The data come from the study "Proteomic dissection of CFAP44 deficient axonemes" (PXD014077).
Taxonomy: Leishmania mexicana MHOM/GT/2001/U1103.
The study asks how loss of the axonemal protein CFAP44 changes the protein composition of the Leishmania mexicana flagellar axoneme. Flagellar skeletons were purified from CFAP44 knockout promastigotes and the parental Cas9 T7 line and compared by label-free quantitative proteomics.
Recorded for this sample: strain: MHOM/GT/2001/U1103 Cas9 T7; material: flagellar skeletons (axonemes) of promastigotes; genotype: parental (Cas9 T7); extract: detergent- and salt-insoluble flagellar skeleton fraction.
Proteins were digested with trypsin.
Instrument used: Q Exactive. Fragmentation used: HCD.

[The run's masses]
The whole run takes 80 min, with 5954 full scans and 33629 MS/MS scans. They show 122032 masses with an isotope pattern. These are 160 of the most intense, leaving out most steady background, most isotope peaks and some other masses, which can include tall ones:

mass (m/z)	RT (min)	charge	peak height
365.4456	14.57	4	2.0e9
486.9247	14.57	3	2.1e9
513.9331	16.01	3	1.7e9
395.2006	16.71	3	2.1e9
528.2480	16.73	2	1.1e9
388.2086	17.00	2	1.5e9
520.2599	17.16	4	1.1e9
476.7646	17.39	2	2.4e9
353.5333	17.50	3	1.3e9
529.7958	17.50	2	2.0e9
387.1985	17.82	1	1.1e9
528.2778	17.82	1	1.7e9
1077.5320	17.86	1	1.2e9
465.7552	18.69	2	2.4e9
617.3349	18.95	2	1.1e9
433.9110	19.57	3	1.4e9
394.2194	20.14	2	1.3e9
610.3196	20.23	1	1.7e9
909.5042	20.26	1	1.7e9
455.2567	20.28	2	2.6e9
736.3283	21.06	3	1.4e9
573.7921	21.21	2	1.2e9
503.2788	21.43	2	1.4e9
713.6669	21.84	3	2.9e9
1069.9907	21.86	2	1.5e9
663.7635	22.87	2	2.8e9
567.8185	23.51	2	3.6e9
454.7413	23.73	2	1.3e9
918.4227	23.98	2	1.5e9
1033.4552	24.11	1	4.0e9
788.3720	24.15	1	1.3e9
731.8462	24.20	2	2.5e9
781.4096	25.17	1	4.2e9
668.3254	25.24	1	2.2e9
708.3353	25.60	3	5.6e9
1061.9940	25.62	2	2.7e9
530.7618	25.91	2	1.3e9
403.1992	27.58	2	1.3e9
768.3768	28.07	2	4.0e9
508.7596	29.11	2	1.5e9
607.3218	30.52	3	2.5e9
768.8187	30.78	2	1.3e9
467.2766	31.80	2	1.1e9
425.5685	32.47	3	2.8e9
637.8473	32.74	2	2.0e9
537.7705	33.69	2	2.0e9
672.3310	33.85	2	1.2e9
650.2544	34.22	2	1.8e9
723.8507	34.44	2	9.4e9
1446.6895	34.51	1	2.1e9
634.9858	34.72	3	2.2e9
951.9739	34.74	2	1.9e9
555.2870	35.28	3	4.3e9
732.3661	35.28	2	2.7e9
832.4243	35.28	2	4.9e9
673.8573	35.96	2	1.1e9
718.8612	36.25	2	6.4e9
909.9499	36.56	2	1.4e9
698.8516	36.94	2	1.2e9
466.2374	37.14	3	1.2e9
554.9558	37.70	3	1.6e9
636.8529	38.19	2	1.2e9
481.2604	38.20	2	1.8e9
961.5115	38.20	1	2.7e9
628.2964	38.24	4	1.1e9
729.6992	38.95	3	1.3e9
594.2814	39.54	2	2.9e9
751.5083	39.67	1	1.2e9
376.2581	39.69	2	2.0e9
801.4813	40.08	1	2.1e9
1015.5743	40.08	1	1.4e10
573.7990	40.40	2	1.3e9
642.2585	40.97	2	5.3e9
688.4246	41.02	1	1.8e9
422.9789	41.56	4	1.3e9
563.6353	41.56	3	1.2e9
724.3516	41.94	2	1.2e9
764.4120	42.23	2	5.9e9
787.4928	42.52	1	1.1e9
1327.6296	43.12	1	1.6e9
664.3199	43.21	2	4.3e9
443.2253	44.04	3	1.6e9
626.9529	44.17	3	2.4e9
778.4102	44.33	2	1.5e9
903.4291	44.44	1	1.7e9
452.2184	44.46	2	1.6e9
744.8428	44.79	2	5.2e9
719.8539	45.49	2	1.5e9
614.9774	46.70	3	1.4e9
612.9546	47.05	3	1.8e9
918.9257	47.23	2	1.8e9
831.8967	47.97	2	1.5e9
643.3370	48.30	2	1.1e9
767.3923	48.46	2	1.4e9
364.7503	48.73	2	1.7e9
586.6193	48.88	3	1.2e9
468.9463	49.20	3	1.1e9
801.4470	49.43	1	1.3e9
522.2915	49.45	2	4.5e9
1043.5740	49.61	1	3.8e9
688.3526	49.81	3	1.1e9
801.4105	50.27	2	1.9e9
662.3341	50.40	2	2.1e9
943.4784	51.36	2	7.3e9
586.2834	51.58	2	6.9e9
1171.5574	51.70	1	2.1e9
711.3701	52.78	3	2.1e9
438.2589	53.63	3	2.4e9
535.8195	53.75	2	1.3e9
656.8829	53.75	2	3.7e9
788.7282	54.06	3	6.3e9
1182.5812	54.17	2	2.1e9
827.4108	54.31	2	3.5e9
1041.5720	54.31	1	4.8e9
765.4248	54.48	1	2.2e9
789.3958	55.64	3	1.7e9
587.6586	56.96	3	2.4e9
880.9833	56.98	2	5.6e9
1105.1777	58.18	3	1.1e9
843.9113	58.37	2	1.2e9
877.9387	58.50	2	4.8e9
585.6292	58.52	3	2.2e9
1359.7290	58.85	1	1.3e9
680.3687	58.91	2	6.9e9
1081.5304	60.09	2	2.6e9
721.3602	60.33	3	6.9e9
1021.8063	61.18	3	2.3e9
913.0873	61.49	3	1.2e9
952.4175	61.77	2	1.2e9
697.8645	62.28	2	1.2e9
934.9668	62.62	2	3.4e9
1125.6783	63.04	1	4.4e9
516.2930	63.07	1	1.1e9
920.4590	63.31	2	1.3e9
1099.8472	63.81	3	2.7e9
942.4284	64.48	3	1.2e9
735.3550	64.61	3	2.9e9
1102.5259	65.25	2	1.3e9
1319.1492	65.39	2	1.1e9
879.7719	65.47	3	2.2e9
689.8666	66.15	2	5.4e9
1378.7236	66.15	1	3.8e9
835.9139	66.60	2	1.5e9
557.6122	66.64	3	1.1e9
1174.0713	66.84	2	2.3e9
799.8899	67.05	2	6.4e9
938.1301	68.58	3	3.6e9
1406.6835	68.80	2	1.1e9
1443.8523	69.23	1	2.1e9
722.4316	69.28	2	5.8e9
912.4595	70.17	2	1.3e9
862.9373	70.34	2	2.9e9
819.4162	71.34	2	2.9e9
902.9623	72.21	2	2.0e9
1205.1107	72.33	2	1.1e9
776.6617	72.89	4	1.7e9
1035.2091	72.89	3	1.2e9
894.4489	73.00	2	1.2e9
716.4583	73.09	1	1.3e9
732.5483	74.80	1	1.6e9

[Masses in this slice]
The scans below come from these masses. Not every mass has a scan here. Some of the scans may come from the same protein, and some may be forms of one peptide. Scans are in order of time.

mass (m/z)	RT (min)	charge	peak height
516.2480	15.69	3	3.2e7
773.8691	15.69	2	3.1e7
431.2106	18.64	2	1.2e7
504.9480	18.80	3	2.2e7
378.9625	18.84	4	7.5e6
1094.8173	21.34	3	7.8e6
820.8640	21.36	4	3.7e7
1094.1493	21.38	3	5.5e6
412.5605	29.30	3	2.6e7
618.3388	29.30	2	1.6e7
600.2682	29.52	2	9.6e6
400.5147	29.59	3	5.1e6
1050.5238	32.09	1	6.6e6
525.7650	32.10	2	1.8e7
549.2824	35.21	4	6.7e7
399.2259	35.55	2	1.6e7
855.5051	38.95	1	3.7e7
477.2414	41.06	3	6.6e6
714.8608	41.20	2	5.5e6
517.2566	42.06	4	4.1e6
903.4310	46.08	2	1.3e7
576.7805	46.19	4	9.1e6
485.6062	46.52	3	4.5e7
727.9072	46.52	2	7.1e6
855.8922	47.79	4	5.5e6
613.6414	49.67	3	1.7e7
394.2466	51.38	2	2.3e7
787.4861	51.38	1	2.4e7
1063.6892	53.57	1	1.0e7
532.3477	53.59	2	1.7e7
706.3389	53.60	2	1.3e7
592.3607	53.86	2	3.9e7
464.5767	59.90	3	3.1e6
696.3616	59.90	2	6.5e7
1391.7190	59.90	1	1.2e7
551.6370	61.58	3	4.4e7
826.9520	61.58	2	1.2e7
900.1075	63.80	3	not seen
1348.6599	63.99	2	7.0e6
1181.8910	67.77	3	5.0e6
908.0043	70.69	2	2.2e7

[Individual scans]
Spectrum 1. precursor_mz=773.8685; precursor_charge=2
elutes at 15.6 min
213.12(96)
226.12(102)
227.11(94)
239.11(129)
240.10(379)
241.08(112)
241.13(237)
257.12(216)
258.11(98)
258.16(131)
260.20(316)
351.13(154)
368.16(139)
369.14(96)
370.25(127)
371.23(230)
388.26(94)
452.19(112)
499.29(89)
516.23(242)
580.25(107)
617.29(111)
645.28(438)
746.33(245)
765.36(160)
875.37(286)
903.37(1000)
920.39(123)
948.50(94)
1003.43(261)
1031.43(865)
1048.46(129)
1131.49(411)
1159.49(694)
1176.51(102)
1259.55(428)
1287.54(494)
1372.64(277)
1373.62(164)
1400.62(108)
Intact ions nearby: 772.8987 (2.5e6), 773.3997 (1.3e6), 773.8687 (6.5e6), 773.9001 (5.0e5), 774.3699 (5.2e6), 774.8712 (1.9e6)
Candidate sequences:
1. TREEEEEQQQLK | 99%
Source protein: Adenylate kinase (LMXM_13_1350, E9APF9)
Interpreted peaks: 260.20 -> y2, 388.26 -> y3, 258.16 -> b2, 645.28 -> b5, 903.37 -> b7, 452.19 -> b7^2+, 1031.43 -> b8, 1159.49 -> b9, 580.25 -> b9^2+, 1287.54 -> b10, 1400.62 -> b11, 370.25 -> y3-H2O, 371.23 -> y3-NH3, 499.29 -> y4-NH3, 241.13 -> b2-NH3, 617.29 -> a5, 875.37 -> a7, 1003.43 -> a8, 1131.49 -> a9, 1259.55 -> a10, 1372.64 -> a11, 765.36 -> precursor-NH3^2+, 240.10 -> internal EQ-H2O, 257.12 -> internal QQ, 258.11 -> internal EQ

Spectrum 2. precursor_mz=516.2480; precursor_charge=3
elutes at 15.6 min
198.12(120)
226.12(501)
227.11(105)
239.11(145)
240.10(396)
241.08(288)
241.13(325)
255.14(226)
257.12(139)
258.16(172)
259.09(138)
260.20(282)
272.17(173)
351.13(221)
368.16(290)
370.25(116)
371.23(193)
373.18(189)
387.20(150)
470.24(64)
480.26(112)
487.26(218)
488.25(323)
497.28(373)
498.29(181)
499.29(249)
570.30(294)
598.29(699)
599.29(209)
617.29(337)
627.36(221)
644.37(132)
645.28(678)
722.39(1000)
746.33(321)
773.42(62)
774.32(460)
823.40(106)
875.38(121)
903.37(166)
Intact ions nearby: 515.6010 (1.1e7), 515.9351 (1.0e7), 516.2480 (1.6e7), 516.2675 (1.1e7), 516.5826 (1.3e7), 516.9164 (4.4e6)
The same neutral mass as scan 1, at another charge and at about the same time. Recurring here: that scan's b2, b5, b7 and y2.
Candidate sequences:
1. TREEEEEQQQLK | 99%
Source protein: Adenylate kinase (LMXM_13_1350, E9APF9)
Interpreted peaks: 260.20 -> y2, 644.37 -> y5, 773.42 -> y6, 258.16 -> b2, 387.20 -> b3, 645.28 -> b5, 774.32 -> b6, 903.37 -> b7, 370.25 -> y3-H2O, 371.23 -> y3-NH3, 499.29 -> y4-NH3, 627.36 -> y5-NH3, 241.13 -> b2-NH3, 617.29 -> a5, 746.33 -> a6, 875.38 -> a7
Likely interfering peptide: SREPQPQPQPQPR (3+), giving 272.17 -> y2, 373.18 -> b3, 470.24 -> b4, 497.28 -> y4, 598.29 -> b5, 722.39 -> y6, 823.40 -> b7

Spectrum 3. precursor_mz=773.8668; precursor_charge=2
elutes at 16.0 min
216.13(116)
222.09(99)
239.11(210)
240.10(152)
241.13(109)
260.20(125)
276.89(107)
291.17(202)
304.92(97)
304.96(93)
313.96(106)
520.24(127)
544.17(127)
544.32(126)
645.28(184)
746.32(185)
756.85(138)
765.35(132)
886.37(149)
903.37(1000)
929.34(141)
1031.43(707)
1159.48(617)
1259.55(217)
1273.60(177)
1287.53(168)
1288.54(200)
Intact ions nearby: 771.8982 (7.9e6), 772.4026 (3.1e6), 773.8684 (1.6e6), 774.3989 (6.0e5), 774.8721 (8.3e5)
Same neutral mass as scan 2, at another charge and at about the same time. The peaks in common include scan 2's b5, b7 and y2.
Candidate sequences:
1. TREEEEEQQQLK | 90%
Source protein: Adenylate kinase (LMXM_13_1350, E9APF9)
Interpreted peaks: 260.20 -> y2, 645.28 -> b5, 903.37 -> b7, 1031.43 -> b8, 1159.48 -> b9, 1287.53 -> b10, 241.13 -> b2-NH3, 1259.55 -> a10, 765.35 -> precursor-NH3^2+

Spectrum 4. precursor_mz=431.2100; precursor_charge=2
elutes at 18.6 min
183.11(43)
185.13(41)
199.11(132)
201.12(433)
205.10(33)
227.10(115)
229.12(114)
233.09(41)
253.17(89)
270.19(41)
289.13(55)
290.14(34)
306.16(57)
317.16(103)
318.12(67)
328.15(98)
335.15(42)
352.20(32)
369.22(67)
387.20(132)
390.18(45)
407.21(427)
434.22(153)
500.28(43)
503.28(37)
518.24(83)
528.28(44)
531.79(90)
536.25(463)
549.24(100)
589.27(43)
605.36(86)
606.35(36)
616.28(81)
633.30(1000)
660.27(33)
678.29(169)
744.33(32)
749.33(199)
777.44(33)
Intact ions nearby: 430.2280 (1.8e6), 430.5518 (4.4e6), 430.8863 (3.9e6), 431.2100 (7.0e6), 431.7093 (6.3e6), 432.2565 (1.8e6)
Candidate sequences:
1. VEPETMR | 99%
Source protein: Adenylate kinase (LMXM_13_1350, E9APF9)
Interpreted peaks: 306.16 -> y2, 407.21 -> y3, 536.25 -> y4, 633.30 -> y5, 317.16 -> y5^2+, 229.12 -> b2, 289.13 -> y2-NH3, 390.18 -> y3-NH3, 518.24 -> y4-H2O, 616.28 -> y5-NH3, 744.33 -> y6-H2O, 201.12 -> a2, 199.11 -> internal EP-CO, 205.10 -> internal TM-CO, 227.10 -> internal EP, 233.09 -> internal TM, 328.15 -> internal PET

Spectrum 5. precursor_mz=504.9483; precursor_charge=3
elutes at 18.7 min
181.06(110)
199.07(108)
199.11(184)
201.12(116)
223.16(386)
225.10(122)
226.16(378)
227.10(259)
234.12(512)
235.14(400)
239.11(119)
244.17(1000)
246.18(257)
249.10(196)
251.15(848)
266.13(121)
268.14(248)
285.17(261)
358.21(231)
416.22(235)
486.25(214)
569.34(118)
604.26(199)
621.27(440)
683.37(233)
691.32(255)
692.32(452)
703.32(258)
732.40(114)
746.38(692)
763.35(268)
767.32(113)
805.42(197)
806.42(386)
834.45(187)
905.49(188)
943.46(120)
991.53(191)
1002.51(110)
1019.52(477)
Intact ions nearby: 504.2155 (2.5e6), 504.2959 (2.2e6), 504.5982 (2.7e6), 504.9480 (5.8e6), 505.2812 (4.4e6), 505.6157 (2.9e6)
Candidate sequences:
1. LHQRPPTPEVNPK | 90%
Source protein: Adenylate kinase (LMXM_13_1350, E9APF9)
Interpreted peaks: 244.17 -> y2, 358.21 -> y3, 683.37 -> y6, 251.15 -> b2, 226.16 -> y2-H2O, 223.16 -> a2

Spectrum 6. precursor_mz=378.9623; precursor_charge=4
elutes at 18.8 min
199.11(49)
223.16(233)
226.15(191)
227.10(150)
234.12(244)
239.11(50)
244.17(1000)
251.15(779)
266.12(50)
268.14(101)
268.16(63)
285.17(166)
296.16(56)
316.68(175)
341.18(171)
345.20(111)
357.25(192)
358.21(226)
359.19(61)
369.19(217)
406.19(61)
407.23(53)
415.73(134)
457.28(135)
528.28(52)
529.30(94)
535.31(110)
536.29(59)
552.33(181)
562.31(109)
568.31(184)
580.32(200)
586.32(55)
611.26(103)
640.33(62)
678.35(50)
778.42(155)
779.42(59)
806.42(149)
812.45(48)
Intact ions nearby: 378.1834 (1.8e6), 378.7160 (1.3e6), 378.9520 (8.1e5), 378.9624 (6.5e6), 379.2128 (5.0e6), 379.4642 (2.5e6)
The same neutral mass as scan 5, in a different charge state and at about the same time. Recurring here: that scan's b2, y2 and y3.
Candidate sequences:
1. LHQRPPTPEVNPK | 99%
Source protein: Adenylate kinase (LMXM_13_1350, E9APF9)
Interpreted peaks: 244.17 -> y2, 358.21 -> y3, 457.28 -> y4, 586.32 -> y5, 251.15 -> b2, 535.31 -> b4, 316.68 -> b5^2+, 415.73 -> b7^2+, 226.15 -> y2-H2O, 341.18 -> y3-NH3, 568.31 -> y5-H2O, 812.45 -> b7-H2O, 223.16 -> a2, 199.11 -> internal PT, 227.10 -> internal PE, 266.12 -> internal HQ, 285.17 -> internal QR, 296.16 -> internal PPT

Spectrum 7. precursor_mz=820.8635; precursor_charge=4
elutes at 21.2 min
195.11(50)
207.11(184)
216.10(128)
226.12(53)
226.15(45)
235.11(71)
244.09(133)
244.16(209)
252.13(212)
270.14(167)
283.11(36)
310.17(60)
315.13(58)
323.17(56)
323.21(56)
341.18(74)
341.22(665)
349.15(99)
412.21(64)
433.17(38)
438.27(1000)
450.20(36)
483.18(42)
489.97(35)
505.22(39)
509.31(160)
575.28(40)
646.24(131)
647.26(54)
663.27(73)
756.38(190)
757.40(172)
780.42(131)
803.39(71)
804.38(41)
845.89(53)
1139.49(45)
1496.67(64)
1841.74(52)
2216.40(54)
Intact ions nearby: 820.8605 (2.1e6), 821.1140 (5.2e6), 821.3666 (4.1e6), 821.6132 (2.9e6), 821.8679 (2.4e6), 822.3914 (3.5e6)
Candidate sequences:
1. YANEGGAPATAASGAADDGHDDKENDAAEAPPPK | 90%
Source protein: Adenylate kinase (LMXM_13_1350, E9APF9)
Interpreted peaks: 244.16 -> y2, 341.22 -> y3, 438.27 -> y4, 509.31 -> y5, 780.42 -> y8, 1496.67 -> y14, 845.89 -> y16^2+, 1139.49 -> y23^2+, 235.11 -> b2, 349.15 -> b3, 663.27 -> b7, 226.15 -> y2-H2O, 323.21 -> y3-H2O, 646.24 -> b7-NH3, 207.11 -> a2, 195.11 -> internal PP, 216.10 -> internal ASG, 226.12 -> internal GAP, 244.09 -> internal NE, 252.13 -> internal PAT-H2O, 270.14 -> internal PAT, 315.13 -> internal ANE, 341.18 -> internal APAT, 412.21 -> internal PATAA

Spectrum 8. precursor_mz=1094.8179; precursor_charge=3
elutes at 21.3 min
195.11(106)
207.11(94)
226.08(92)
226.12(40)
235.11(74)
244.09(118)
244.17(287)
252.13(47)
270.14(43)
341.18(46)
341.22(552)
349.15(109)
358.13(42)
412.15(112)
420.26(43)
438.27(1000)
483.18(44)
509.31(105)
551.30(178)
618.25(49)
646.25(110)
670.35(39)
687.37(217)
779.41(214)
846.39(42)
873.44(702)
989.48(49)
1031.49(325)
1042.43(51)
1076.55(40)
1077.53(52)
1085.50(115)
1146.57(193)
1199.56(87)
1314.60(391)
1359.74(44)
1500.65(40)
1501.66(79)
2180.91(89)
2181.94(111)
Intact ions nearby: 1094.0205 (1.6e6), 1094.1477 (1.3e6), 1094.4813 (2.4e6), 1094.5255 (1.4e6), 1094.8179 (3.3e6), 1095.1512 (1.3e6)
Candidate sequences:
1. YANEGGAPATAASGAADDGHDDKENDAAEAPPPK as its M+2 isotope | 60%
Source protein: Adenylate kinase (LMXM_13_1350, E9APF9), if the peptide is right
Interpreted peaks: 244.17 -> y2, 341.22 -> y3, 438.27 -> y4, 509.31 -> y5, 235.11 -> b2, 349.15 -> b3, 420.26 -> y4-H2O, 646.25 -> b7-NH3, 207.11 -> a2, 226.08 -> internal EGG-H2O, 226.12 -> internal GAP, 244.09 -> internal EGG, 252.13 -> internal PAT-H2O, 270.14 -> internal PAT, 341.18 -> internal APAT, 358.13 -> internal NEGG

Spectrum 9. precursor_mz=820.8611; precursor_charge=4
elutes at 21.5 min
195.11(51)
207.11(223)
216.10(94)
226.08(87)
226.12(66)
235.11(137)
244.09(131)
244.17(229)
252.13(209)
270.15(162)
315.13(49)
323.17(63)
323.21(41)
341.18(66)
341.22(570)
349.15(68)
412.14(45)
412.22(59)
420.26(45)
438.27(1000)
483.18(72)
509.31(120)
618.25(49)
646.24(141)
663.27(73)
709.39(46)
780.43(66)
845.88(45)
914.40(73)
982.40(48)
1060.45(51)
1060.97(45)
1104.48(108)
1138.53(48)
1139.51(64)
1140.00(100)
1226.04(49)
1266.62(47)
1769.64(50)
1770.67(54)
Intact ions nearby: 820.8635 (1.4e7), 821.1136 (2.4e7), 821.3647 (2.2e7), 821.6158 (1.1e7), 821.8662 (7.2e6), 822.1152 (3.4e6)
Same precursor as scan 7 and at about the same time. The peaks in common include scan 7's b7, y2, y3, y4, y5, y8, y16^2+ and y23^2+.
Candidate sequences:
1. YANEGGAPATAASGAADDGHDDKENDAAEAPPPK | 90%
Source protein: Adenylate kinase (LMXM_13_1350, E9APF9)
Interpreted peaks: 244.17 -> y2, 341.22 -> y3, 438.27 -> y4, 509.31 -> y5, 709.39 -> y7, 780.43 -> y8, 1138.53 -> y11, 1266.62 -> y12, 845.88 -> y16^2+, 1060.45 -> y21^2+, 1139.51 -> y23^2+, 235.11 -> b2, 349.15 -> b3, 663.27 -> b7, 323.21 -> y3-H2O, 420.26 -> y4-H2O, 646.24 -> b7-NH3, 914.40 -> b10-H2O, 207.11 -> a2, 195.11 -> internal PP, 216.10 -> internal ASG, 226.08 -> internal NE-H2O, 226.12 -> internal GAP, 244.09 -> internal NE, 252.13 -> internal PAT-H2O, 270.15 -> internal PAT, 315.13 -> internal ANE, 341.18 -> internal APAT, 412.22 -> internal PATAA

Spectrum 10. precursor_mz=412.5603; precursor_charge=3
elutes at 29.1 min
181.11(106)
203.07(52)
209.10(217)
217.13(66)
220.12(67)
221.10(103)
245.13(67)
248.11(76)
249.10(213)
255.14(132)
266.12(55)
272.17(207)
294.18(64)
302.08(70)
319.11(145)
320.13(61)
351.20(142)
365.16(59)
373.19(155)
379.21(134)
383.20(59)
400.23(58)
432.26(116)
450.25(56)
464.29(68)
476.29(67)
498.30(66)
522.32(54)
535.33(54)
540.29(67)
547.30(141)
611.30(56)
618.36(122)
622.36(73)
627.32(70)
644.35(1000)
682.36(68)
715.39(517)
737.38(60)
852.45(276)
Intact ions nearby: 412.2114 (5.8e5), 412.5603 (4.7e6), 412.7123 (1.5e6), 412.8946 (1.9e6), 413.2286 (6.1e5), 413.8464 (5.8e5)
Candidate sequences:
1. AALQHAPFQPR | 99%
Source protein: Adenylate kinase (LMXM_13_1350, E9APF9)
Interpreted peaks: 272.17 -> y2, 400.23 -> y3, 547.30 -> y4, 644.35 -> y5, 715.39 -> y6, 852.45 -> y7, 255.14 -> y2-NH3, 383.20 -> y3-NH3, 627.32 -> y5-NH3, 181.11 -> internal HA-CO, 209.10 -> internal HA, 217.13 -> internal PF-CO, 245.13 -> internal PF, 266.12 -> internal QH, 373.19 -> internal PFQ, 379.21 -> internal LQH, 450.25 -> internal ALQH

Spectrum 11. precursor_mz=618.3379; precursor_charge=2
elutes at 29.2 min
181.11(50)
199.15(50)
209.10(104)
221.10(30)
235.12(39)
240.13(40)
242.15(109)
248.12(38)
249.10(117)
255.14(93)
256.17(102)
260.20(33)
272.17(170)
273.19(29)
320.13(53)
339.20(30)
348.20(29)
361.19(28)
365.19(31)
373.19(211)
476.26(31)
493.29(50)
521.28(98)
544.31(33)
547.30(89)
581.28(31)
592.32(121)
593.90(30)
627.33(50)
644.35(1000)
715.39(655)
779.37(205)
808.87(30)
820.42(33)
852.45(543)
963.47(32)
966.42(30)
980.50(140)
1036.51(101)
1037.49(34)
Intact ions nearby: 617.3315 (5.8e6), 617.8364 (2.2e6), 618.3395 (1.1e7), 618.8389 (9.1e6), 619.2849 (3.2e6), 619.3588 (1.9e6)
Same neutral mass as scan 10, in a different charge state and at about the same time. Shared peaks include that scan's y2, y4, y5, y6 and y7.
Candidate sequences:
1. AALQHAPFQPR | 99%
Source protein: Adenylate kinase (LMXM_13_1350, E9APF9)
Interpreted peaks: 272.17 -> y2, 547.30 -> y4, 644.35 -> y5, 715.39 -> y6, 852.45 -> y7, 980.50 -> y8, 256.17 -> b3, 521.28 -> b5, 592.32 -> b6, 255.14 -> y2-NH3, 627.33 -> y5-NH3, 963.47 -> y8-NH3, 493.29 -> a5, 181.11 -> internal HA-CO, 209.10 -> internal HA, 242.15 -> internal LQ, 373.19 -> internal PFQ

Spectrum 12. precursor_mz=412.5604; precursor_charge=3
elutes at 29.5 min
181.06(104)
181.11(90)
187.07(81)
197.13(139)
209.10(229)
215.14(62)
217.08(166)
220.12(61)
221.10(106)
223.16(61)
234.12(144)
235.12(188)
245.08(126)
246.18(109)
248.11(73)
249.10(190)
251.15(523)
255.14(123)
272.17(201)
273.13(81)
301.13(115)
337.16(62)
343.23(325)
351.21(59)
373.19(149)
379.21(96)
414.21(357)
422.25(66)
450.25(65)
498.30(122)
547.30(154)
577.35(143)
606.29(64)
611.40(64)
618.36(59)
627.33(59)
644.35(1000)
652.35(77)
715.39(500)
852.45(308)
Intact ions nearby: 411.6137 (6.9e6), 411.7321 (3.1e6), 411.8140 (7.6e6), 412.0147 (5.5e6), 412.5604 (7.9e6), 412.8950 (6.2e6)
Same precursor as scan 10 and at about the same time. Recurring here: scan 10's y2, y4, y5, y6 and y7.
Candidate sequences:
1. AALQHAPFQPR | 99%
Source protein: Adenylate kinase (LMXM_13_1350, E9APF9)
Interpreted peaks: 272.17 -> y2, 547.30 -> y4, 644.35 -> y5, 715.39 -> y6, 852.45 -> y7, 255.14 -> y2-NH3, 627.33 -> y5-NH3, 373.19 -> internal PFQ, 379.21 -> internal LQH, 450.25 -> internal ALQH

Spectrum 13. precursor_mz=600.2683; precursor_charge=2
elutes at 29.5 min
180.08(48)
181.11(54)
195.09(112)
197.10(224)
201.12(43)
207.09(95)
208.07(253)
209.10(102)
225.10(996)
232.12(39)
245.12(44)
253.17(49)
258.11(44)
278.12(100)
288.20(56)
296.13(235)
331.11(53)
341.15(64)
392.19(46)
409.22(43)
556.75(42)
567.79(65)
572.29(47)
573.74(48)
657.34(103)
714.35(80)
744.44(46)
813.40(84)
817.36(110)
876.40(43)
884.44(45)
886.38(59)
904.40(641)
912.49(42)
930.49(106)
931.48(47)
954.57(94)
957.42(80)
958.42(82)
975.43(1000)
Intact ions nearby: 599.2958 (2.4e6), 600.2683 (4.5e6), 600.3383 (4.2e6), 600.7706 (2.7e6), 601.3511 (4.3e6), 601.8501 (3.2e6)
Candidate sequences:
1. SHASC[Carbamidomethyl]TFFSR | 99%
Source protein: Adenylate kinase (LMXM_13_1350, E9APF9)
Interpreted peaks: 409.22 -> y3, 657.34 -> y5, 817.36 -> y6, 904.40 -> y7, 975.43 -> y8, 556.75 -> y9^2+, 225.10 -> b2, 296.13 -> b3, 245.12 -> y2-NH3, 392.19 -> y3-NH3, 886.38 -> y7-H2O, 957.42 -> y8-H2O, 207.09 -> b2-H2O, 278.12 -> b3-H2O, 197.10 -> a2, 181.11 -> internal HA-CO, 209.10 -> internal HA, 958.42 -> y8-H2O iso1

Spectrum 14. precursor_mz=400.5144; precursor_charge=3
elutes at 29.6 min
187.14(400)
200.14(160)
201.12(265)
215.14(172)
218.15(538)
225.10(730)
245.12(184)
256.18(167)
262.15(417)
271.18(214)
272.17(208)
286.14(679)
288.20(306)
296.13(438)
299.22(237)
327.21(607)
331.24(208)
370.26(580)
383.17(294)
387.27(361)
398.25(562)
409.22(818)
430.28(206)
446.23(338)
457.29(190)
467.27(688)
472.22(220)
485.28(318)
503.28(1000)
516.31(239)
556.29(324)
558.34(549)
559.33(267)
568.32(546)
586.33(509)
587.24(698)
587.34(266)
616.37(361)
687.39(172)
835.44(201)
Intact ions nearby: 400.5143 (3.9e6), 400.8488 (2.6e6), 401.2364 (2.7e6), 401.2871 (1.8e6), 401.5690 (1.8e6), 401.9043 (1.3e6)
The same neutral mass as scan 13, at another charge and at about the same time. Recurring here: that scan's b2, b3 and y3.
Candidate sequences:
1. SHASC[Carbamidomethyl]TFFSR | 99%
Source protein: Adenylate kinase (LMXM_13_1350, E9APF9)
Interpreted peaks: 262.15 -> y2, 409.22 -> y3, 556.29 -> y4, 225.10 -> b2, 296.13 -> b3, 383.17 -> b4, 245.12 -> y2-NH3
Likely interfering peptide: RVAASTLGDIAK (3+), giving 218.15 -> y2, 256.18 -> b2, 327.21 -> b3, 331.24 -> y3, 398.25 -> b4, 485.28 -> b5, 503.28 -> y5, 586.33 -> b6

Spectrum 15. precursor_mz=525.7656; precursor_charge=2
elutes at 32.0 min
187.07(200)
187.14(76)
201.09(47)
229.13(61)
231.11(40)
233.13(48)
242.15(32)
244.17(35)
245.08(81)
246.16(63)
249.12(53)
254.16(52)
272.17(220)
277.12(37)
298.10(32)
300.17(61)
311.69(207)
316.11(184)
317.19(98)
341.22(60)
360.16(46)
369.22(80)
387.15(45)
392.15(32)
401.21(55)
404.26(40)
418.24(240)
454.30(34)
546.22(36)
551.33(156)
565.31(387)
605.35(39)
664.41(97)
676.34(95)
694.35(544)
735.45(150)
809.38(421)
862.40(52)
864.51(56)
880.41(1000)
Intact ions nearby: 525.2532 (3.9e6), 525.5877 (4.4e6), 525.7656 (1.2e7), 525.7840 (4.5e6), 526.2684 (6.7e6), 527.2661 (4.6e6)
Candidate sequences:
1. AVADEFTAAR | 99%
Source protein: Adenylate kinase (LMXM_13_1350, E9APF9)
Interpreted peaks: 246.16 -> y2, 317.19 -> y3, 418.24 -> y4, 565.31 -> y5, 694.35 -> y6, 809.38 -> y7, 880.41 -> y8, 242.15 -> b3, 229.13 -> y2-NH3, 300.17 -> y3-NH3, 401.21 -> y4-NH3, 676.34 -> y6-H2O, 862.40 -> y8-H2O, 187.07 -> internal AD, 231.11 -> internal FT-H2O, 245.08 -> internal DE, 249.12 -> internal FT, 277.12 -> internal EF, 298.10 -> internal ADE-H2O, 316.11 -> internal ADE, 392.15 -> internal DEF

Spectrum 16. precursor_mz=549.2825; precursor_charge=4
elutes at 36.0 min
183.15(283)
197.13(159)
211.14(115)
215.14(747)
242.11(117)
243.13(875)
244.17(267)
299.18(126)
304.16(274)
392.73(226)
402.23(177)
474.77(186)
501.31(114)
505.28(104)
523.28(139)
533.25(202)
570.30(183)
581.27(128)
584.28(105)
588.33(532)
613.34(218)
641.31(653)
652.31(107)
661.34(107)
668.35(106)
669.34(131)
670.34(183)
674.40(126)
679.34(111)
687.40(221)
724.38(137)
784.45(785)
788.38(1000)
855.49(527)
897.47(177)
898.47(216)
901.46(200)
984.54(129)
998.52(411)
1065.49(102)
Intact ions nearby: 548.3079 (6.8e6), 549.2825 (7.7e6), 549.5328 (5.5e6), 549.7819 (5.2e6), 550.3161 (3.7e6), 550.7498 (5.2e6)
Candidate sequences:
1. KEGEHAATSATLPIFGSGHQR | 90%
Source protein: Adenylate kinase (LMXM_13_1350, E9APF9)
Interpreted peaks: 584.28 -> y5, 641.31 -> y6, 788.38 -> y7, 901.46 -> y8, 998.52 -> y9, 581.27 -> b5, 652.31 -> b6, 1065.49 -> b11-H2O, 533.25 -> b11-H2O^2+

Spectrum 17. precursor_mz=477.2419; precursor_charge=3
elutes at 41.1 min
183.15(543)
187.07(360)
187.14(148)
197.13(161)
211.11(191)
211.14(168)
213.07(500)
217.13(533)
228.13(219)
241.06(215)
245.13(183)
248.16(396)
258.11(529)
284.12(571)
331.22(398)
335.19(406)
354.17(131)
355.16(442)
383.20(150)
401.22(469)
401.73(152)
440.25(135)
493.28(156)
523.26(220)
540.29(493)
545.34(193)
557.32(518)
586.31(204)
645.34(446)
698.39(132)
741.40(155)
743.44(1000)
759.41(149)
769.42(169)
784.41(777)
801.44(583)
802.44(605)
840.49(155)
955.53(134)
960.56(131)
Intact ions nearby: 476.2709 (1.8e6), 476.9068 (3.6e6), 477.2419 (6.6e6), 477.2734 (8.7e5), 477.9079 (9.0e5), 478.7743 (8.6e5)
Candidate sequences:
1. C[Carbamidomethyl]PADALPFPERR as its M+1 isotope | 85%
Source protein: Adenylate kinase (LMXM_13_1350, E9APF9)
Interpreted peaks: 331.22 -> y2, 557.32 -> y4, 801.44 -> y6, 401.22 -> y6^2+, 493.28 -> y8^2+, 586.31 -> y10^2+, 540.29 -> y4-NH3, 784.41 -> y6-NH3, 258.11 -> internal ADA, 284.12 -> internal PAD, 355.16 -> internal PADA, 383.20 -> internal PER, 802.44 -> y6 iso1

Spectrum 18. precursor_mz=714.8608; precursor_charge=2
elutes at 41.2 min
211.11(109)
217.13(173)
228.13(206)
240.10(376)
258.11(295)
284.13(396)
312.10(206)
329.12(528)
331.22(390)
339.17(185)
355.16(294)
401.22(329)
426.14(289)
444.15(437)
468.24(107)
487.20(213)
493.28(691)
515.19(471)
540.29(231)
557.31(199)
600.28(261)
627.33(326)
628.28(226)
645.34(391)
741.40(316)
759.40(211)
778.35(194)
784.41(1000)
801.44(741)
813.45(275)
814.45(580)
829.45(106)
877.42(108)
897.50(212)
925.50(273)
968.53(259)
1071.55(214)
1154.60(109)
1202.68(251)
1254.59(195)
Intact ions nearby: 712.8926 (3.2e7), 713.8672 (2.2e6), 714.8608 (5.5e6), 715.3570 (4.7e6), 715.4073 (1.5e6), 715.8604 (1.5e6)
Candidate sequences:
1. C[Carbamidomethyl]PADALPFPERR | 99%
Source protein: Adenylate kinase (LMXM_13_1350, E9APF9)
Interpreted peaks: 331.22 -> y2, 557.31 -> y4, 801.44 -> y6, 401.22 -> y6^2+, 493.28 -> y8^2+, 329.12 -> b3, 444.15 -> b4, 515.19 -> b5, 628.28 -> b6, 1254.59 -> b11, 540.29 -> y4-NH3, 784.41 -> y6-NH3, 897.50 -> y7-NH3, 968.53 -> y8-NH3, 1154.60 -> y10-NH3, 426.14 -> b4-H2O, 487.20 -> a5, 600.28 -> a6, 258.11 -> internal ADA, 355.16 -> internal PADA, 468.24 -> internal PADAL, 627.33 -> internal PFPER

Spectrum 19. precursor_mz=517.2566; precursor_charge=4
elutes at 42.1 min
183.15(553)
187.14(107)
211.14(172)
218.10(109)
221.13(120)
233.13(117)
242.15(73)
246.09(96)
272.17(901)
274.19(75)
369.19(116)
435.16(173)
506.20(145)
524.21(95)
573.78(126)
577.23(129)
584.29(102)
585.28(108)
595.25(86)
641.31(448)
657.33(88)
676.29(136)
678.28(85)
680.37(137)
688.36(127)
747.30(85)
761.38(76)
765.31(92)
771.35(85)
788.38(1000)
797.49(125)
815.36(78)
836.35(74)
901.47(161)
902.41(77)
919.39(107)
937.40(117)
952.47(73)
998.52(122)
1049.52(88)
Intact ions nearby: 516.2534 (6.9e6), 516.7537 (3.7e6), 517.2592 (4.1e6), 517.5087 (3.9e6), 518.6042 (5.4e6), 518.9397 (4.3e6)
Against scan 16, this peptide measures about 128.10 Da lighter. Recurring here: scan 16's y5, y6, y7, y8 and y9. Moved by the same mass: scan 16's b6 to 524.21 (b5 here).
Candidate sequences:
1. EGEHAATSATLPIFGSGHQR | 90%
Source protein: Adenylate kinase (LMXM_13_1350, E9APF9)
Interpreted peaks: 584.29 -> y5, 641.31 -> y6, 788.38 -> y7, 901.47 -> y8, 998.52 -> y9, 524.21 -> b5, 595.25 -> b6, 771.35 -> y7-NH3, 435.16 -> b4-H2O, 506.20 -> b5-H2O, 577.23 -> b6-H2O, 678.28 -> b7-H2O, 765.31 -> b8-H2O, 836.35 -> b9-H2O, 937.40 -> b10-H2O, 183.15 -> internal LP-CO, 211.14 -> internal LP

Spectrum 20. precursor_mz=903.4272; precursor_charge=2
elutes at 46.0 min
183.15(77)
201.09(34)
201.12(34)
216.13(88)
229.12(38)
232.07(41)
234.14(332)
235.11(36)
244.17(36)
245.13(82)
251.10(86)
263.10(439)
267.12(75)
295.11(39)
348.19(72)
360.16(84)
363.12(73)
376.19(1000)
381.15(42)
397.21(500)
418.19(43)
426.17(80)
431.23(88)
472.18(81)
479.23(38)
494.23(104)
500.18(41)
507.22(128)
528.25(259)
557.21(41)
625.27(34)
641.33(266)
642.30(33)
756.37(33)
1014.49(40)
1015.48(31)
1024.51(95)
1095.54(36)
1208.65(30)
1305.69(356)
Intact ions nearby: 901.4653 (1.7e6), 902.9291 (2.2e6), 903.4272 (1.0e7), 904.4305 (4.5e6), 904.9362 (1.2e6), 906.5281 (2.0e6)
Candidate sequences:
1. C[Carbamidomethyl]AMHPIAPESYPLYR as its M+1 isotope | 75%
Source protein: Adenylate kinase (LMXM_13_1350, E9APF9), if the peptide is right
Interpreted peaks: 1024.51 -> y8, 1095.54 -> y9, 1208.65 -> y10, 1305.69 -> y11, 232.07 -> b2, 363.12 -> b3, 500.18 -> b4, 472.18 -> a4

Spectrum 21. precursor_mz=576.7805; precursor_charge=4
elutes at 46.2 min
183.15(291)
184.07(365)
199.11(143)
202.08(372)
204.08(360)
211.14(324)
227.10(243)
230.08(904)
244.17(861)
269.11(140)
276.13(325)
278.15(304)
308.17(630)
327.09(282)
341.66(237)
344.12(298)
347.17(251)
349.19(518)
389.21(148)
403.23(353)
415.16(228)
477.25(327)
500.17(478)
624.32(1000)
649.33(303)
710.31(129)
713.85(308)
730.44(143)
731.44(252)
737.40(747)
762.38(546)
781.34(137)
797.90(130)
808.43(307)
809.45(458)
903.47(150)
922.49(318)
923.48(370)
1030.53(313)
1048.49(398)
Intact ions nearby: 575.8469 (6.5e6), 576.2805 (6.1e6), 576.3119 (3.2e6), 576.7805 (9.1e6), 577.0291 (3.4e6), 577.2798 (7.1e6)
Candidate sequences:
1. C[Carbamidomethyl]AMHPIAPESYPLYRDVER | 90%
Source protein: Adenylate kinase (LMXM_13_1350, E9APF9)
Interpreted peaks: 403.23 -> y3, 649.33 -> y10^2+, 713.85 -> y11^2+, 762.38 -> y12^2+, 797.90 -> y13^2+, 500.17 -> b4, 710.31 -> b6, 781.34 -> b7, 1030.53 -> y8-NH3, 204.08 -> a2

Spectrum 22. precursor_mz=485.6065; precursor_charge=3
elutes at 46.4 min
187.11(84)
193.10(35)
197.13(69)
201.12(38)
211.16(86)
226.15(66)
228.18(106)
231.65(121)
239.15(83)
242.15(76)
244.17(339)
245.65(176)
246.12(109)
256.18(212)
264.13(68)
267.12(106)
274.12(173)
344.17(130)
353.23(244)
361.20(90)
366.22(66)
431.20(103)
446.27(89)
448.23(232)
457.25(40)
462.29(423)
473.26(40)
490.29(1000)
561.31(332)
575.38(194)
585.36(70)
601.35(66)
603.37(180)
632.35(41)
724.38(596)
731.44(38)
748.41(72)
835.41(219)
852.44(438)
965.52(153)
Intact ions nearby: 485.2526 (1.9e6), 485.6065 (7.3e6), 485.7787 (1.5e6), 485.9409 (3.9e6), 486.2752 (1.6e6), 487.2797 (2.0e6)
Candidate sequences:
1. RVPHLQYLSWR | 99%
Source protein: Adenylate kinase (LMXM_13_1350, E9APF9)
Interpreted peaks: 361.20 -> y2, 448.23 -> y3, 561.31 -> y4, 724.38 -> y5, 852.44 -> y6, 965.52 -> y7, 256.18 -> b2, 353.23 -> b3, 490.29 -> b4, 245.65 -> b4^2+, 603.37 -> b5, 731.44 -> b6, 366.22 -> b6^2+, 344.17 -> y2-NH3, 431.20 -> y3-NH3, 835.41 -> y6-NH3, 239.15 -> b2-NH3, 473.26 -> b4-NH3, 585.36 -> b5-H2O, 228.18 -> a2, 462.29 -> a4, 575.38 -> a5, 197.13 -> internal VP, 201.12 -> internal LS, 242.15 -> internal LQ, 246.12 -> internal SW-CO, 274.12 -> internal SW

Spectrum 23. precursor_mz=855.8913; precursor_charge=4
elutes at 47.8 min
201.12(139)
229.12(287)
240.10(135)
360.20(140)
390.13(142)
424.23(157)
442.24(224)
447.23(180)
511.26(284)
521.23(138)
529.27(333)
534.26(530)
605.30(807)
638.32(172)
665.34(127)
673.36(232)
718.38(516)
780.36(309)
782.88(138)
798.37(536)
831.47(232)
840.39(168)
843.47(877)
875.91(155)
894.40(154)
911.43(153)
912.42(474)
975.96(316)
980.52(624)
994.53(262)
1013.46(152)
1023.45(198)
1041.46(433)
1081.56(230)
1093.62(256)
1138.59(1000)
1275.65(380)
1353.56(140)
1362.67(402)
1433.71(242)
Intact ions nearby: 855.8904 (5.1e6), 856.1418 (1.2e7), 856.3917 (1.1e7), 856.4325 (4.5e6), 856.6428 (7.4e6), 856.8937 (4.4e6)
Candidate sequences:
1. EGVRSPGDNEQDSVEAADMASHGSYLLASSANR | 99%
Source protein: Adenylate kinase (LMXM_13_1350, E9APF9)
Interpreted peaks: 360.20 -> y3, 447.23 -> y4, 534.26 -> y5, 605.30 -> y6, 718.38 -> y7, 831.47 -> y8, 994.53 -> y9, 1081.56 -> y10, 1138.59 -> y11, 1275.65 -> y12, 1362.67 -> y13, 1433.71 -> y14, 782.88 -> y15^2+, 840.39 -> y16^2+, 875.91 -> y17^2+, 911.43 -> y18^2+, 975.96 -> y19^2+, 442.24 -> b4, 529.27 -> b5, 798.37 -> b8, 912.42 -> b9, 1041.46 -> b10, 521.23 -> b10^2+, 424.23 -> b4-H2O, 511.26 -> b5-H2O, 665.34 -> b7-H2O, 780.36 -> b8-H2O, 894.40 -> b9-H2O, 1023.45 -> b10-H2O, 1353.56 -> b13-H2O, 1013.46 -> a10
Likely interfering peptide: VEMEELHGILQQER (2+), giving 229.12 -> b2, 673.36 -> y5, 843.47 -> y7, 980.52 -> y8, 1093.62 -> y9

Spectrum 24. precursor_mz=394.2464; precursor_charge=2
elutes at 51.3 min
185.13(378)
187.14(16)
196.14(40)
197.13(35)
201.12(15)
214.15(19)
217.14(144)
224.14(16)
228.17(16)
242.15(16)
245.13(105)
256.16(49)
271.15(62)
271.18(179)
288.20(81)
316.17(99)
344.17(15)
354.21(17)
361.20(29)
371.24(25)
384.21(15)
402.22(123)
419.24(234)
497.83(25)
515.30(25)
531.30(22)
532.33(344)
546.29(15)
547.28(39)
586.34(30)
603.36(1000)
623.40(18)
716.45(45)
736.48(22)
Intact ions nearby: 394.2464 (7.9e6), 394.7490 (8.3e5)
Candidate sequences:
1. ALALMLR | 99%
Source protein: Adenylate kinase (LMXM_13_1350, E9APF9)
Interpreted peaks: 288.20 -> y2, 419.24 -> y3, 532.33 -> y4, 603.36 -> y5, 716.45 -> y6, 185.13 -> b2, 256.16 -> b3, 271.18 -> y2-NH3, 402.22 -> y3-NH3, 515.30 -> y4-NH3, 586.34 -> y5-NH3, 228.17 -> a3, 217.14 -> internal LM-CO, 245.13 -> internal LM, 316.17 -> internal ALM

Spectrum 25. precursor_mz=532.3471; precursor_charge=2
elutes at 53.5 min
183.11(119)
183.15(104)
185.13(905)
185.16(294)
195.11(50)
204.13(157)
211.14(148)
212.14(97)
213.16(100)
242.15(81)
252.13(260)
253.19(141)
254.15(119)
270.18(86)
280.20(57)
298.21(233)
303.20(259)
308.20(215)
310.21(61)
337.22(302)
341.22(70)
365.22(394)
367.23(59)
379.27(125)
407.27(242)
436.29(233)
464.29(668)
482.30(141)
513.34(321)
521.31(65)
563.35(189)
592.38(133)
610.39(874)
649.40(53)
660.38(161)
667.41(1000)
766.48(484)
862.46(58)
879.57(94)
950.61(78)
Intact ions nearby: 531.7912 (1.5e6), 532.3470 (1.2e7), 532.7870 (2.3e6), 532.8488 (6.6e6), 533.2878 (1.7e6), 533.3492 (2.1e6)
Candidate sequences:
1. IAIVGPPLVGK | 99%
Source protein: Adenylate kinase (LMXM_13_1350, E9APF9)
Interpreted peaks: 204.13 -> y2, 303.20 -> y3, 513.34 -> y5, 610.39 -> y6, 667.41 -> y7, 766.48 -> y8, 879.57 -> y9, 950.61 -> y10, 185.13 -> b2, 298.21 -> b3, 280.20 -> b3-H2O, 379.27 -> b4-H2O, 436.29 -> b5-H2O, 183.15 -> internal PL-CO, 185.16 -> internal IV-CO, 195.11 -> internal PP, 211.14 -> internal PL, 213.16 -> internal IV, 252.13 -> internal GPP, 254.15 -> internal VGP, 270.18 -> internal IVG, 308.20 -> internal PPL, 310.21 -> internal PLV, 341.22 -> internal AIVG, 365.22 -> internal GPPL, 367.23 -> internal IVGP, 407.27 -> internal PPLV, 464.29 -> internal PPLVG

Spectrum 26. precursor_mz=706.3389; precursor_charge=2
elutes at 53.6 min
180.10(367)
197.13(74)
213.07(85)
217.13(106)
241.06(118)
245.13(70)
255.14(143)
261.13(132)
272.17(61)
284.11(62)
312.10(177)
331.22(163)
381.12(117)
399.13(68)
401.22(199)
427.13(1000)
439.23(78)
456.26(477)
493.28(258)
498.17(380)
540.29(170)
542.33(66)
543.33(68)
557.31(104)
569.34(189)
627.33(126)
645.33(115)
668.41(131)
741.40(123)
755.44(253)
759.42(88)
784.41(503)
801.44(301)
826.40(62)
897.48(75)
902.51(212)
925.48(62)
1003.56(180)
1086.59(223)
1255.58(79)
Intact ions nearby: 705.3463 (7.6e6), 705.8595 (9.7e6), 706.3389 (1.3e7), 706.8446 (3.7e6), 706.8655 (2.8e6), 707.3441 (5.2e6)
Against scan 18, the neutral mass is about 17.04 Da lighter. Shared peaks include that scan's y2, y4, y6, y6^2+ and y8^2+.
Candidate sequences:
1. C[Pyro-carbamidomethyl]PADALPFPERR | 75%
Source protein: Adenylate kinase (LMXM_13_1350, E9APF9), if the peptide is right
Interpreted peaks: 331.22 -> y2, 557.31 -> y4, 801.44 -> y6, 401.22 -> y6^2+, 493.28 -> y8^2+, 241.06 -> b2, 312.10 -> b3, 427.13 -> b4, 498.17 -> b5, 540.29 -> y4-NH3, 784.41 -> y6-NH3, 213.07 -> a2, 284.11 -> a3, 399.13 -> a4, 217.13 -> internal PF-CO, 245.13 -> internal PF, 627.33 -> internal PFPER

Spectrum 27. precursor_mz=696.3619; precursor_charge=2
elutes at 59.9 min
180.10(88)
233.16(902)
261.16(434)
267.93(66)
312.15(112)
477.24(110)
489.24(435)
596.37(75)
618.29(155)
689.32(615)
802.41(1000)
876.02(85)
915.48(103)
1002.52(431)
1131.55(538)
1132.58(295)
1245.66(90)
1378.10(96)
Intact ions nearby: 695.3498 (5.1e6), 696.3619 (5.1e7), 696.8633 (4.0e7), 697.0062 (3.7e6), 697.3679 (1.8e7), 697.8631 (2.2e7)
Candidate sequences:
1. FLESILAEAQDR | 99%
Source protein: Adenylate kinase (LMXM_13_1350, E9APF9)
Interpreted peaks: 489.24 -> y4, 618.29 -> y5, 689.32 -> y6, 802.41 -> y7, 915.48 -> y8, 1002.52 -> y9, 1131.55 -> y10, 261.16 -> b2, 477.24 -> b4, 233.16 -> a2

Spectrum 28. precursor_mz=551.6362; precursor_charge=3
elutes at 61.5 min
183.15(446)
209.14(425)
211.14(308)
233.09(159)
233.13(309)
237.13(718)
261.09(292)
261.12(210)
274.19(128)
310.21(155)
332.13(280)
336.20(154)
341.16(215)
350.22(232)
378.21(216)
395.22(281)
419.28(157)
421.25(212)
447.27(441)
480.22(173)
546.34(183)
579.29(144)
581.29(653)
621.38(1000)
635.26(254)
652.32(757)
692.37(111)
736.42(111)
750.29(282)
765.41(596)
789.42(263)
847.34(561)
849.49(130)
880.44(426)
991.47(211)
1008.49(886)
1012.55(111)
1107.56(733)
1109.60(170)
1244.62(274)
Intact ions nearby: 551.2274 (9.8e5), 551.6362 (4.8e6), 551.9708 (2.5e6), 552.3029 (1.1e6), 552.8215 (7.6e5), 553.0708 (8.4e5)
Candidate sequences:
1. VPIVHVQDLAC[Carbamidomethyl]FVR | 99%
Source protein: Adenylate kinase (LMXM_13_1350, E9APF9)
Interpreted peaks: 274.19 -> y2, 421.25 -> y3, 581.29 -> y4, 652.32 -> y5, 765.41 -> y6, 880.44 -> y7, 1008.49 -> y8, 1107.56 -> y9, 1244.62 -> y10, 310.21 -> b3, 546.34 -> b5, 991.47 -> y8-NH3, 336.20 -> internal VHV, 350.22 -> internal IVH, 447.27 -> internal PIVH, 480.22 -> internal HVQD

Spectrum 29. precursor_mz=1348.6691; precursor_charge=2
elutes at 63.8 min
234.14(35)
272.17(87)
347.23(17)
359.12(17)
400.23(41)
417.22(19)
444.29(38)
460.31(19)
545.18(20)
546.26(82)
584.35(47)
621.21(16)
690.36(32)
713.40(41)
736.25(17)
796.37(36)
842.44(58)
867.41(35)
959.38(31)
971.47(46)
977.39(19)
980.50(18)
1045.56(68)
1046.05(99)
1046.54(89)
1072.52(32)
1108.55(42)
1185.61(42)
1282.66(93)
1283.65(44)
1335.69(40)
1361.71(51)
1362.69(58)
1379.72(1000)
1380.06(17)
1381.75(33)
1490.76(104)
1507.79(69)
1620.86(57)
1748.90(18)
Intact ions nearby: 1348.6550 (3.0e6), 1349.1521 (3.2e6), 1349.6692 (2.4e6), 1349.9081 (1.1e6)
Candidate sequences:
1. LVFGDGEDDQLQPPLTEEEALQPR | 90%
Source protein: Adenylate kinase (LMXM_13_1350, E9APF9)
Interpreted peaks: 272.17 -> y2, 400.23 -> y3, 584.35 -> y5, 713.40 -> y6, 842.44 -> y7, 971.47 -> y8, 1072.52 -> y9, 1185.61 -> y10, 1282.66 -> y11, 1379.72 -> y12, 690.36 -> y12^2+, 1507.79 -> y13, 1620.86 -> y14, 1748.90 -> y15, 1361.71 -> y12-H2O, 1362.69 -> y12-NH3, 1490.76 -> y13-NH3, 359.12 -> internal DDQ

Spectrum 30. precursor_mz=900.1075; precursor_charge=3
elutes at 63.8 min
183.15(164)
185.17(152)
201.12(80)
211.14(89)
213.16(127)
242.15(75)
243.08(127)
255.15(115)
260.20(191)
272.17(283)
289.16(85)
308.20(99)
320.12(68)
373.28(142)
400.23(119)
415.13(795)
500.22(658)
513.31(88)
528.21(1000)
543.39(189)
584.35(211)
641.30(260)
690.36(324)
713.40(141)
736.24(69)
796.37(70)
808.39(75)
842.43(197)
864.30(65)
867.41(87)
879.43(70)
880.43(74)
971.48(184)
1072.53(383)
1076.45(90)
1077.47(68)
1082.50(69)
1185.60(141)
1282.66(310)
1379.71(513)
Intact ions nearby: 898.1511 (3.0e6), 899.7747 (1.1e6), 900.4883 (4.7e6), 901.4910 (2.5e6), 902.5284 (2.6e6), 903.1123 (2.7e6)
Candidate sequences:
1. LVFGDGEDDQLQPPLTEEEALQPR as its M+2 isotope | 95%
Source protein: Adenylate kinase (LMXM_13_1350, E9APF9)
Interpreted peaks: 272.17 -> y2, 400.23 -> y3, 513.31 -> y4, 584.35 -> y5, 713.40 -> y6, 842.43 -> y7, 971.48 -> y8, 1072.53 -> y9, 1282.66 -> y11, 1379.71 -> y12, 690.36 -> y12^2+, 213.16 -> b2, 1076.45 -> b10, 255.15 -> y2-NH3, 185.17 -> a2, 183.15 -> internal PL-CO, 211.14 -> internal PL, 242.15 -> internal QL, 308.20 -> internal PPL, 320.12 -> internal FGD

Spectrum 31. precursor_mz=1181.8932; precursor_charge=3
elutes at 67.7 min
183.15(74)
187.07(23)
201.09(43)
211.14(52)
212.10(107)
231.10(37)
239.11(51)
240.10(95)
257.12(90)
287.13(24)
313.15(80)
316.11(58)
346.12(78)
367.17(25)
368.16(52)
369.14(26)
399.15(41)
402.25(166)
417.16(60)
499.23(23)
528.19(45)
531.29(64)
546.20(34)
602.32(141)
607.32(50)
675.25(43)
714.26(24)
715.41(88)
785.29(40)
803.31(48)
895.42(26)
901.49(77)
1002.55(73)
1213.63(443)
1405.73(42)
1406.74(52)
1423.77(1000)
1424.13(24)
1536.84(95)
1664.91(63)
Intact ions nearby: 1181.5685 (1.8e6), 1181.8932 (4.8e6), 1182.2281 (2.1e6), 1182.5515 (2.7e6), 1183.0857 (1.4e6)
Candidate sequences:
1. TEDAEEGAESSDTAASAQQQLPLPNTWIAEGGIR as its M+1 isotope | 90%
Source protein: Adenylate kinase (LMXM_13_1350, E9APF9)
Interpreted peaks: 402.25 -> y4, 531.29 -> y5, 602.32 -> y6, 715.41 -> y7, 901.49 -> y8, 1213.63 -> y11, 607.32 -> y11^2+, 1423.77 -> y13, 1536.84 -> y14, 1664.91 -> y15, 231.10 -> b2, 346.12 -> b3, 417.16 -> b4, 546.20 -> b5, 675.25 -> b6, 803.31 -> b8, 1406.74 -> y13-NH3, 399.15 -> b4-H2O, 528.19 -> b5-H2O, 714.26 -> b7-H2O, 785.29 -> b8-H2O, 183.15 -> internal LP-CO, 187.07 -> internal DA, 201.09 -> internal AE, 211.14 -> internal LP, 212.10 -> internal PN, 257.12 -> internal QQ, 287.13 -> internal SAQ, 316.11 -> internal EDA, 499.23 -> internal PNTW

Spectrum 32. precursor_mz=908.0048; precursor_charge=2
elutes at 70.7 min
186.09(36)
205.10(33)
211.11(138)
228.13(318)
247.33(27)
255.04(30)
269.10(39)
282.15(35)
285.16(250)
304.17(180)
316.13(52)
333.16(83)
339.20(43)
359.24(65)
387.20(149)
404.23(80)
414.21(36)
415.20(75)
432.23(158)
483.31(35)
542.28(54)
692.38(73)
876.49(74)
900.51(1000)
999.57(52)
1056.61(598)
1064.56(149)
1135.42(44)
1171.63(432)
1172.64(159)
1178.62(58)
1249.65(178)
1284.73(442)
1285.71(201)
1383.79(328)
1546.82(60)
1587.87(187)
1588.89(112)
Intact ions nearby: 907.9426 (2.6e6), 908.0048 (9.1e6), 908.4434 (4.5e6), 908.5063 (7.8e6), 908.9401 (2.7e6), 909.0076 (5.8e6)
Candidate sequences:
1. VQGFVLDGVPTTLELAR | 99%
Source protein: Adenylate kinase (LMXM_13_1350, E9APF9)
Interpreted peaks: 359.24 -> y3, 900.51 -> y8, 999.57 -> y9, 1056.61 -> y10, 1171.63 -> y11, 1284.73 -> y12, 1383.79 -> y13, 1587.87 -> y15, 228.13 -> b2, 285.16 -> b3, 432.23 -> b4, 211.11 -> b2-NH3, 414.21 -> b4-H2O, 415.20 -> b4-NH3, 404.23 -> a4, 186.09 -> internal QG, 205.10 -> internal GF, 304.17 -> internal GFV, 333.16 -> internal QGF

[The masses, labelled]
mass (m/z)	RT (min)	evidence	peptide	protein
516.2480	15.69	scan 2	TREEEEEQQQLK	Adenylate kinase (E9APF9)
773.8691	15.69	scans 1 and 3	TREEEEEQQQLK	Adenylate kinase (E9APF9)
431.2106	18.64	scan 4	VEPETMR	Adenylate kinase (E9APF9)
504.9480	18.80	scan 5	LHQRPPTPEVNPK	Adenylate kinase (E9APF9)
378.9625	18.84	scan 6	LHQRPPTPEVNPK	Adenylate kinase (E9APF9)
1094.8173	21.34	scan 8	YANEGGAPATAASGAADDGHDDKENDAAEAPPPK as its M+2 isotope (uncertain)	Adenylate kinase (E9APF9), if the peptide is right
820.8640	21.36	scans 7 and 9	YANEGGAPATAASGAADDGHDDKENDAAEAPPPK	Adenylate kinase (E9APF9)
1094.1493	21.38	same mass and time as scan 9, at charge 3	YANEGGAPATAASGAADDGHDDKENDAAEAPPPK	Adenylate kinase (E9APF9)
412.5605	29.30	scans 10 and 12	AALQHAPFQPR	Adenylate kinase (E9APF9)
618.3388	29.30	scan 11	AALQHAPFQPR	Adenylate kinase (E9APF9)
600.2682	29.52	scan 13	SHASC[Carbamidomethyl]TFFSR	Adenylate kinase (E9APF9)
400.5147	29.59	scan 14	SHASC[Carbamidomethyl]TFFSR	Adenylate kinase (E9APF9)
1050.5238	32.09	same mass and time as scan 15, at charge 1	AVADEFTAAR	Adenylate kinase (E9APF9)
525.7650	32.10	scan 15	AVADEFTAAR	Adenylate kinase (E9APF9)
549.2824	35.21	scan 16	KEGEHAATSATLPIFGSGHQR	Adenylate kinase (E9APF9)
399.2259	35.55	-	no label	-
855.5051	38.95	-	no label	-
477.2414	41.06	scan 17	C[Carbamidomethyl]PADALPFPERR as its M+1 isotope	Adenylate kinase (E9APF9)
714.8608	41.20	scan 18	C[Carbamidomethyl]PADALPFPERR	Adenylate kinase (E9APF9)
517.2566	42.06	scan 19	EGEHAATSATLPIFGSGHQR	Adenylate kinase (E9APF9)
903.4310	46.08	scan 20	C[Carbamidomethyl]AMHPIAPESYPLYR as its M+1 isotope (uncertain)	Adenylate kinase (E9APF9), if the peptide is right
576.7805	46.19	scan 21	C[Carbamidomethyl]AMHPIAPESYPLYRDVER	Adenylate kinase (E9APF9)
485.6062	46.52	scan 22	RVPHLQYLSWR	Adenylate kinase (E9APF9)
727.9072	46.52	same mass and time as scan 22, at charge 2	RVPHLQYLSWR	Adenylate kinase (E9APF9)
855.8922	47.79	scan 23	EGVRSPGDNEQDSVEAADMASHGSYLLASSANR	Adenylate kinase (E9APF9)
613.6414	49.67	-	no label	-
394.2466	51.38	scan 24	ALALMLR	Adenylate kinase (E9APF9)
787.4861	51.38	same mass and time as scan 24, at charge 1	ALALMLR	Adenylate kinase (E9APF9)
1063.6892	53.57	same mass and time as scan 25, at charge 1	IAIVGPPLVGK	Adenylate kinase (E9APF9)
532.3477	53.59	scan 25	IAIVGPPLVGK	Adenylate kinase (E9APF9)
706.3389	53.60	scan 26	C[Pyro-carbamidomethyl]PADALPFPERR (uncertain)	Adenylate kinase (E9APF9), if the peptide is right
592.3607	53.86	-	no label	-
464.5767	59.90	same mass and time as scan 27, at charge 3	FLESILAEAQDR	Adenylate kinase (E9APF9)
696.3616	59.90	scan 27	FLESILAEAQDR	Adenylate kinase (E9APF9)
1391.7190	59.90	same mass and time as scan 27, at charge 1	FLESILAEAQDR	Adenylate kinase (E9APF9)
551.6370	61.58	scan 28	VPIVHVQDLAC[Carbamidomethyl]FVR	Adenylate kinase (E9APF9)
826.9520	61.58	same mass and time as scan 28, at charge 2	VPIVHVQDLAC[Carbamidomethyl]FVR	Adenylate kinase (E9APF9)
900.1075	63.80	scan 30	LVFGDGEDDQLQPPLTEEEALQPR as its M+2 isotope	Adenylate kinase (E9APF9)
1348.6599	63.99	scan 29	LVFGDGEDDQLQPPLTEEEALQPR	Adenylate kinase (E9APF9)
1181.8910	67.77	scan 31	TEDAEEGAESSDTAASAQQQLPLPNTWIAEGGIR as its M+1 isotope	Adenylate kinase (E9APF9)
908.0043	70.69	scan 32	VQGFVLDGVPTTLELAR	Adenylate kinase (E9APF9)

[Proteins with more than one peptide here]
- Scans 1, 2, 3, 4, 5, 6, 7, 9, 10, 11, 12, 13, 14, 15, 16, 17, 18, 19, 21, 22, 23, 24, 25, 27, 28, 29, 30, 31 and 32: 20 peptides of Adenylate kinase (LMXM_13_1350, E9APF9). These scans cover residues 136-145, 241-252, 307-317, 366-400, 405-416, 444-462, 469-475, 481-514, 519-528, 535-545, 628-660, 738-750, 774-803 and 813-887 of its 1153 residues. Scans 8, 20 and 26 may belong here too.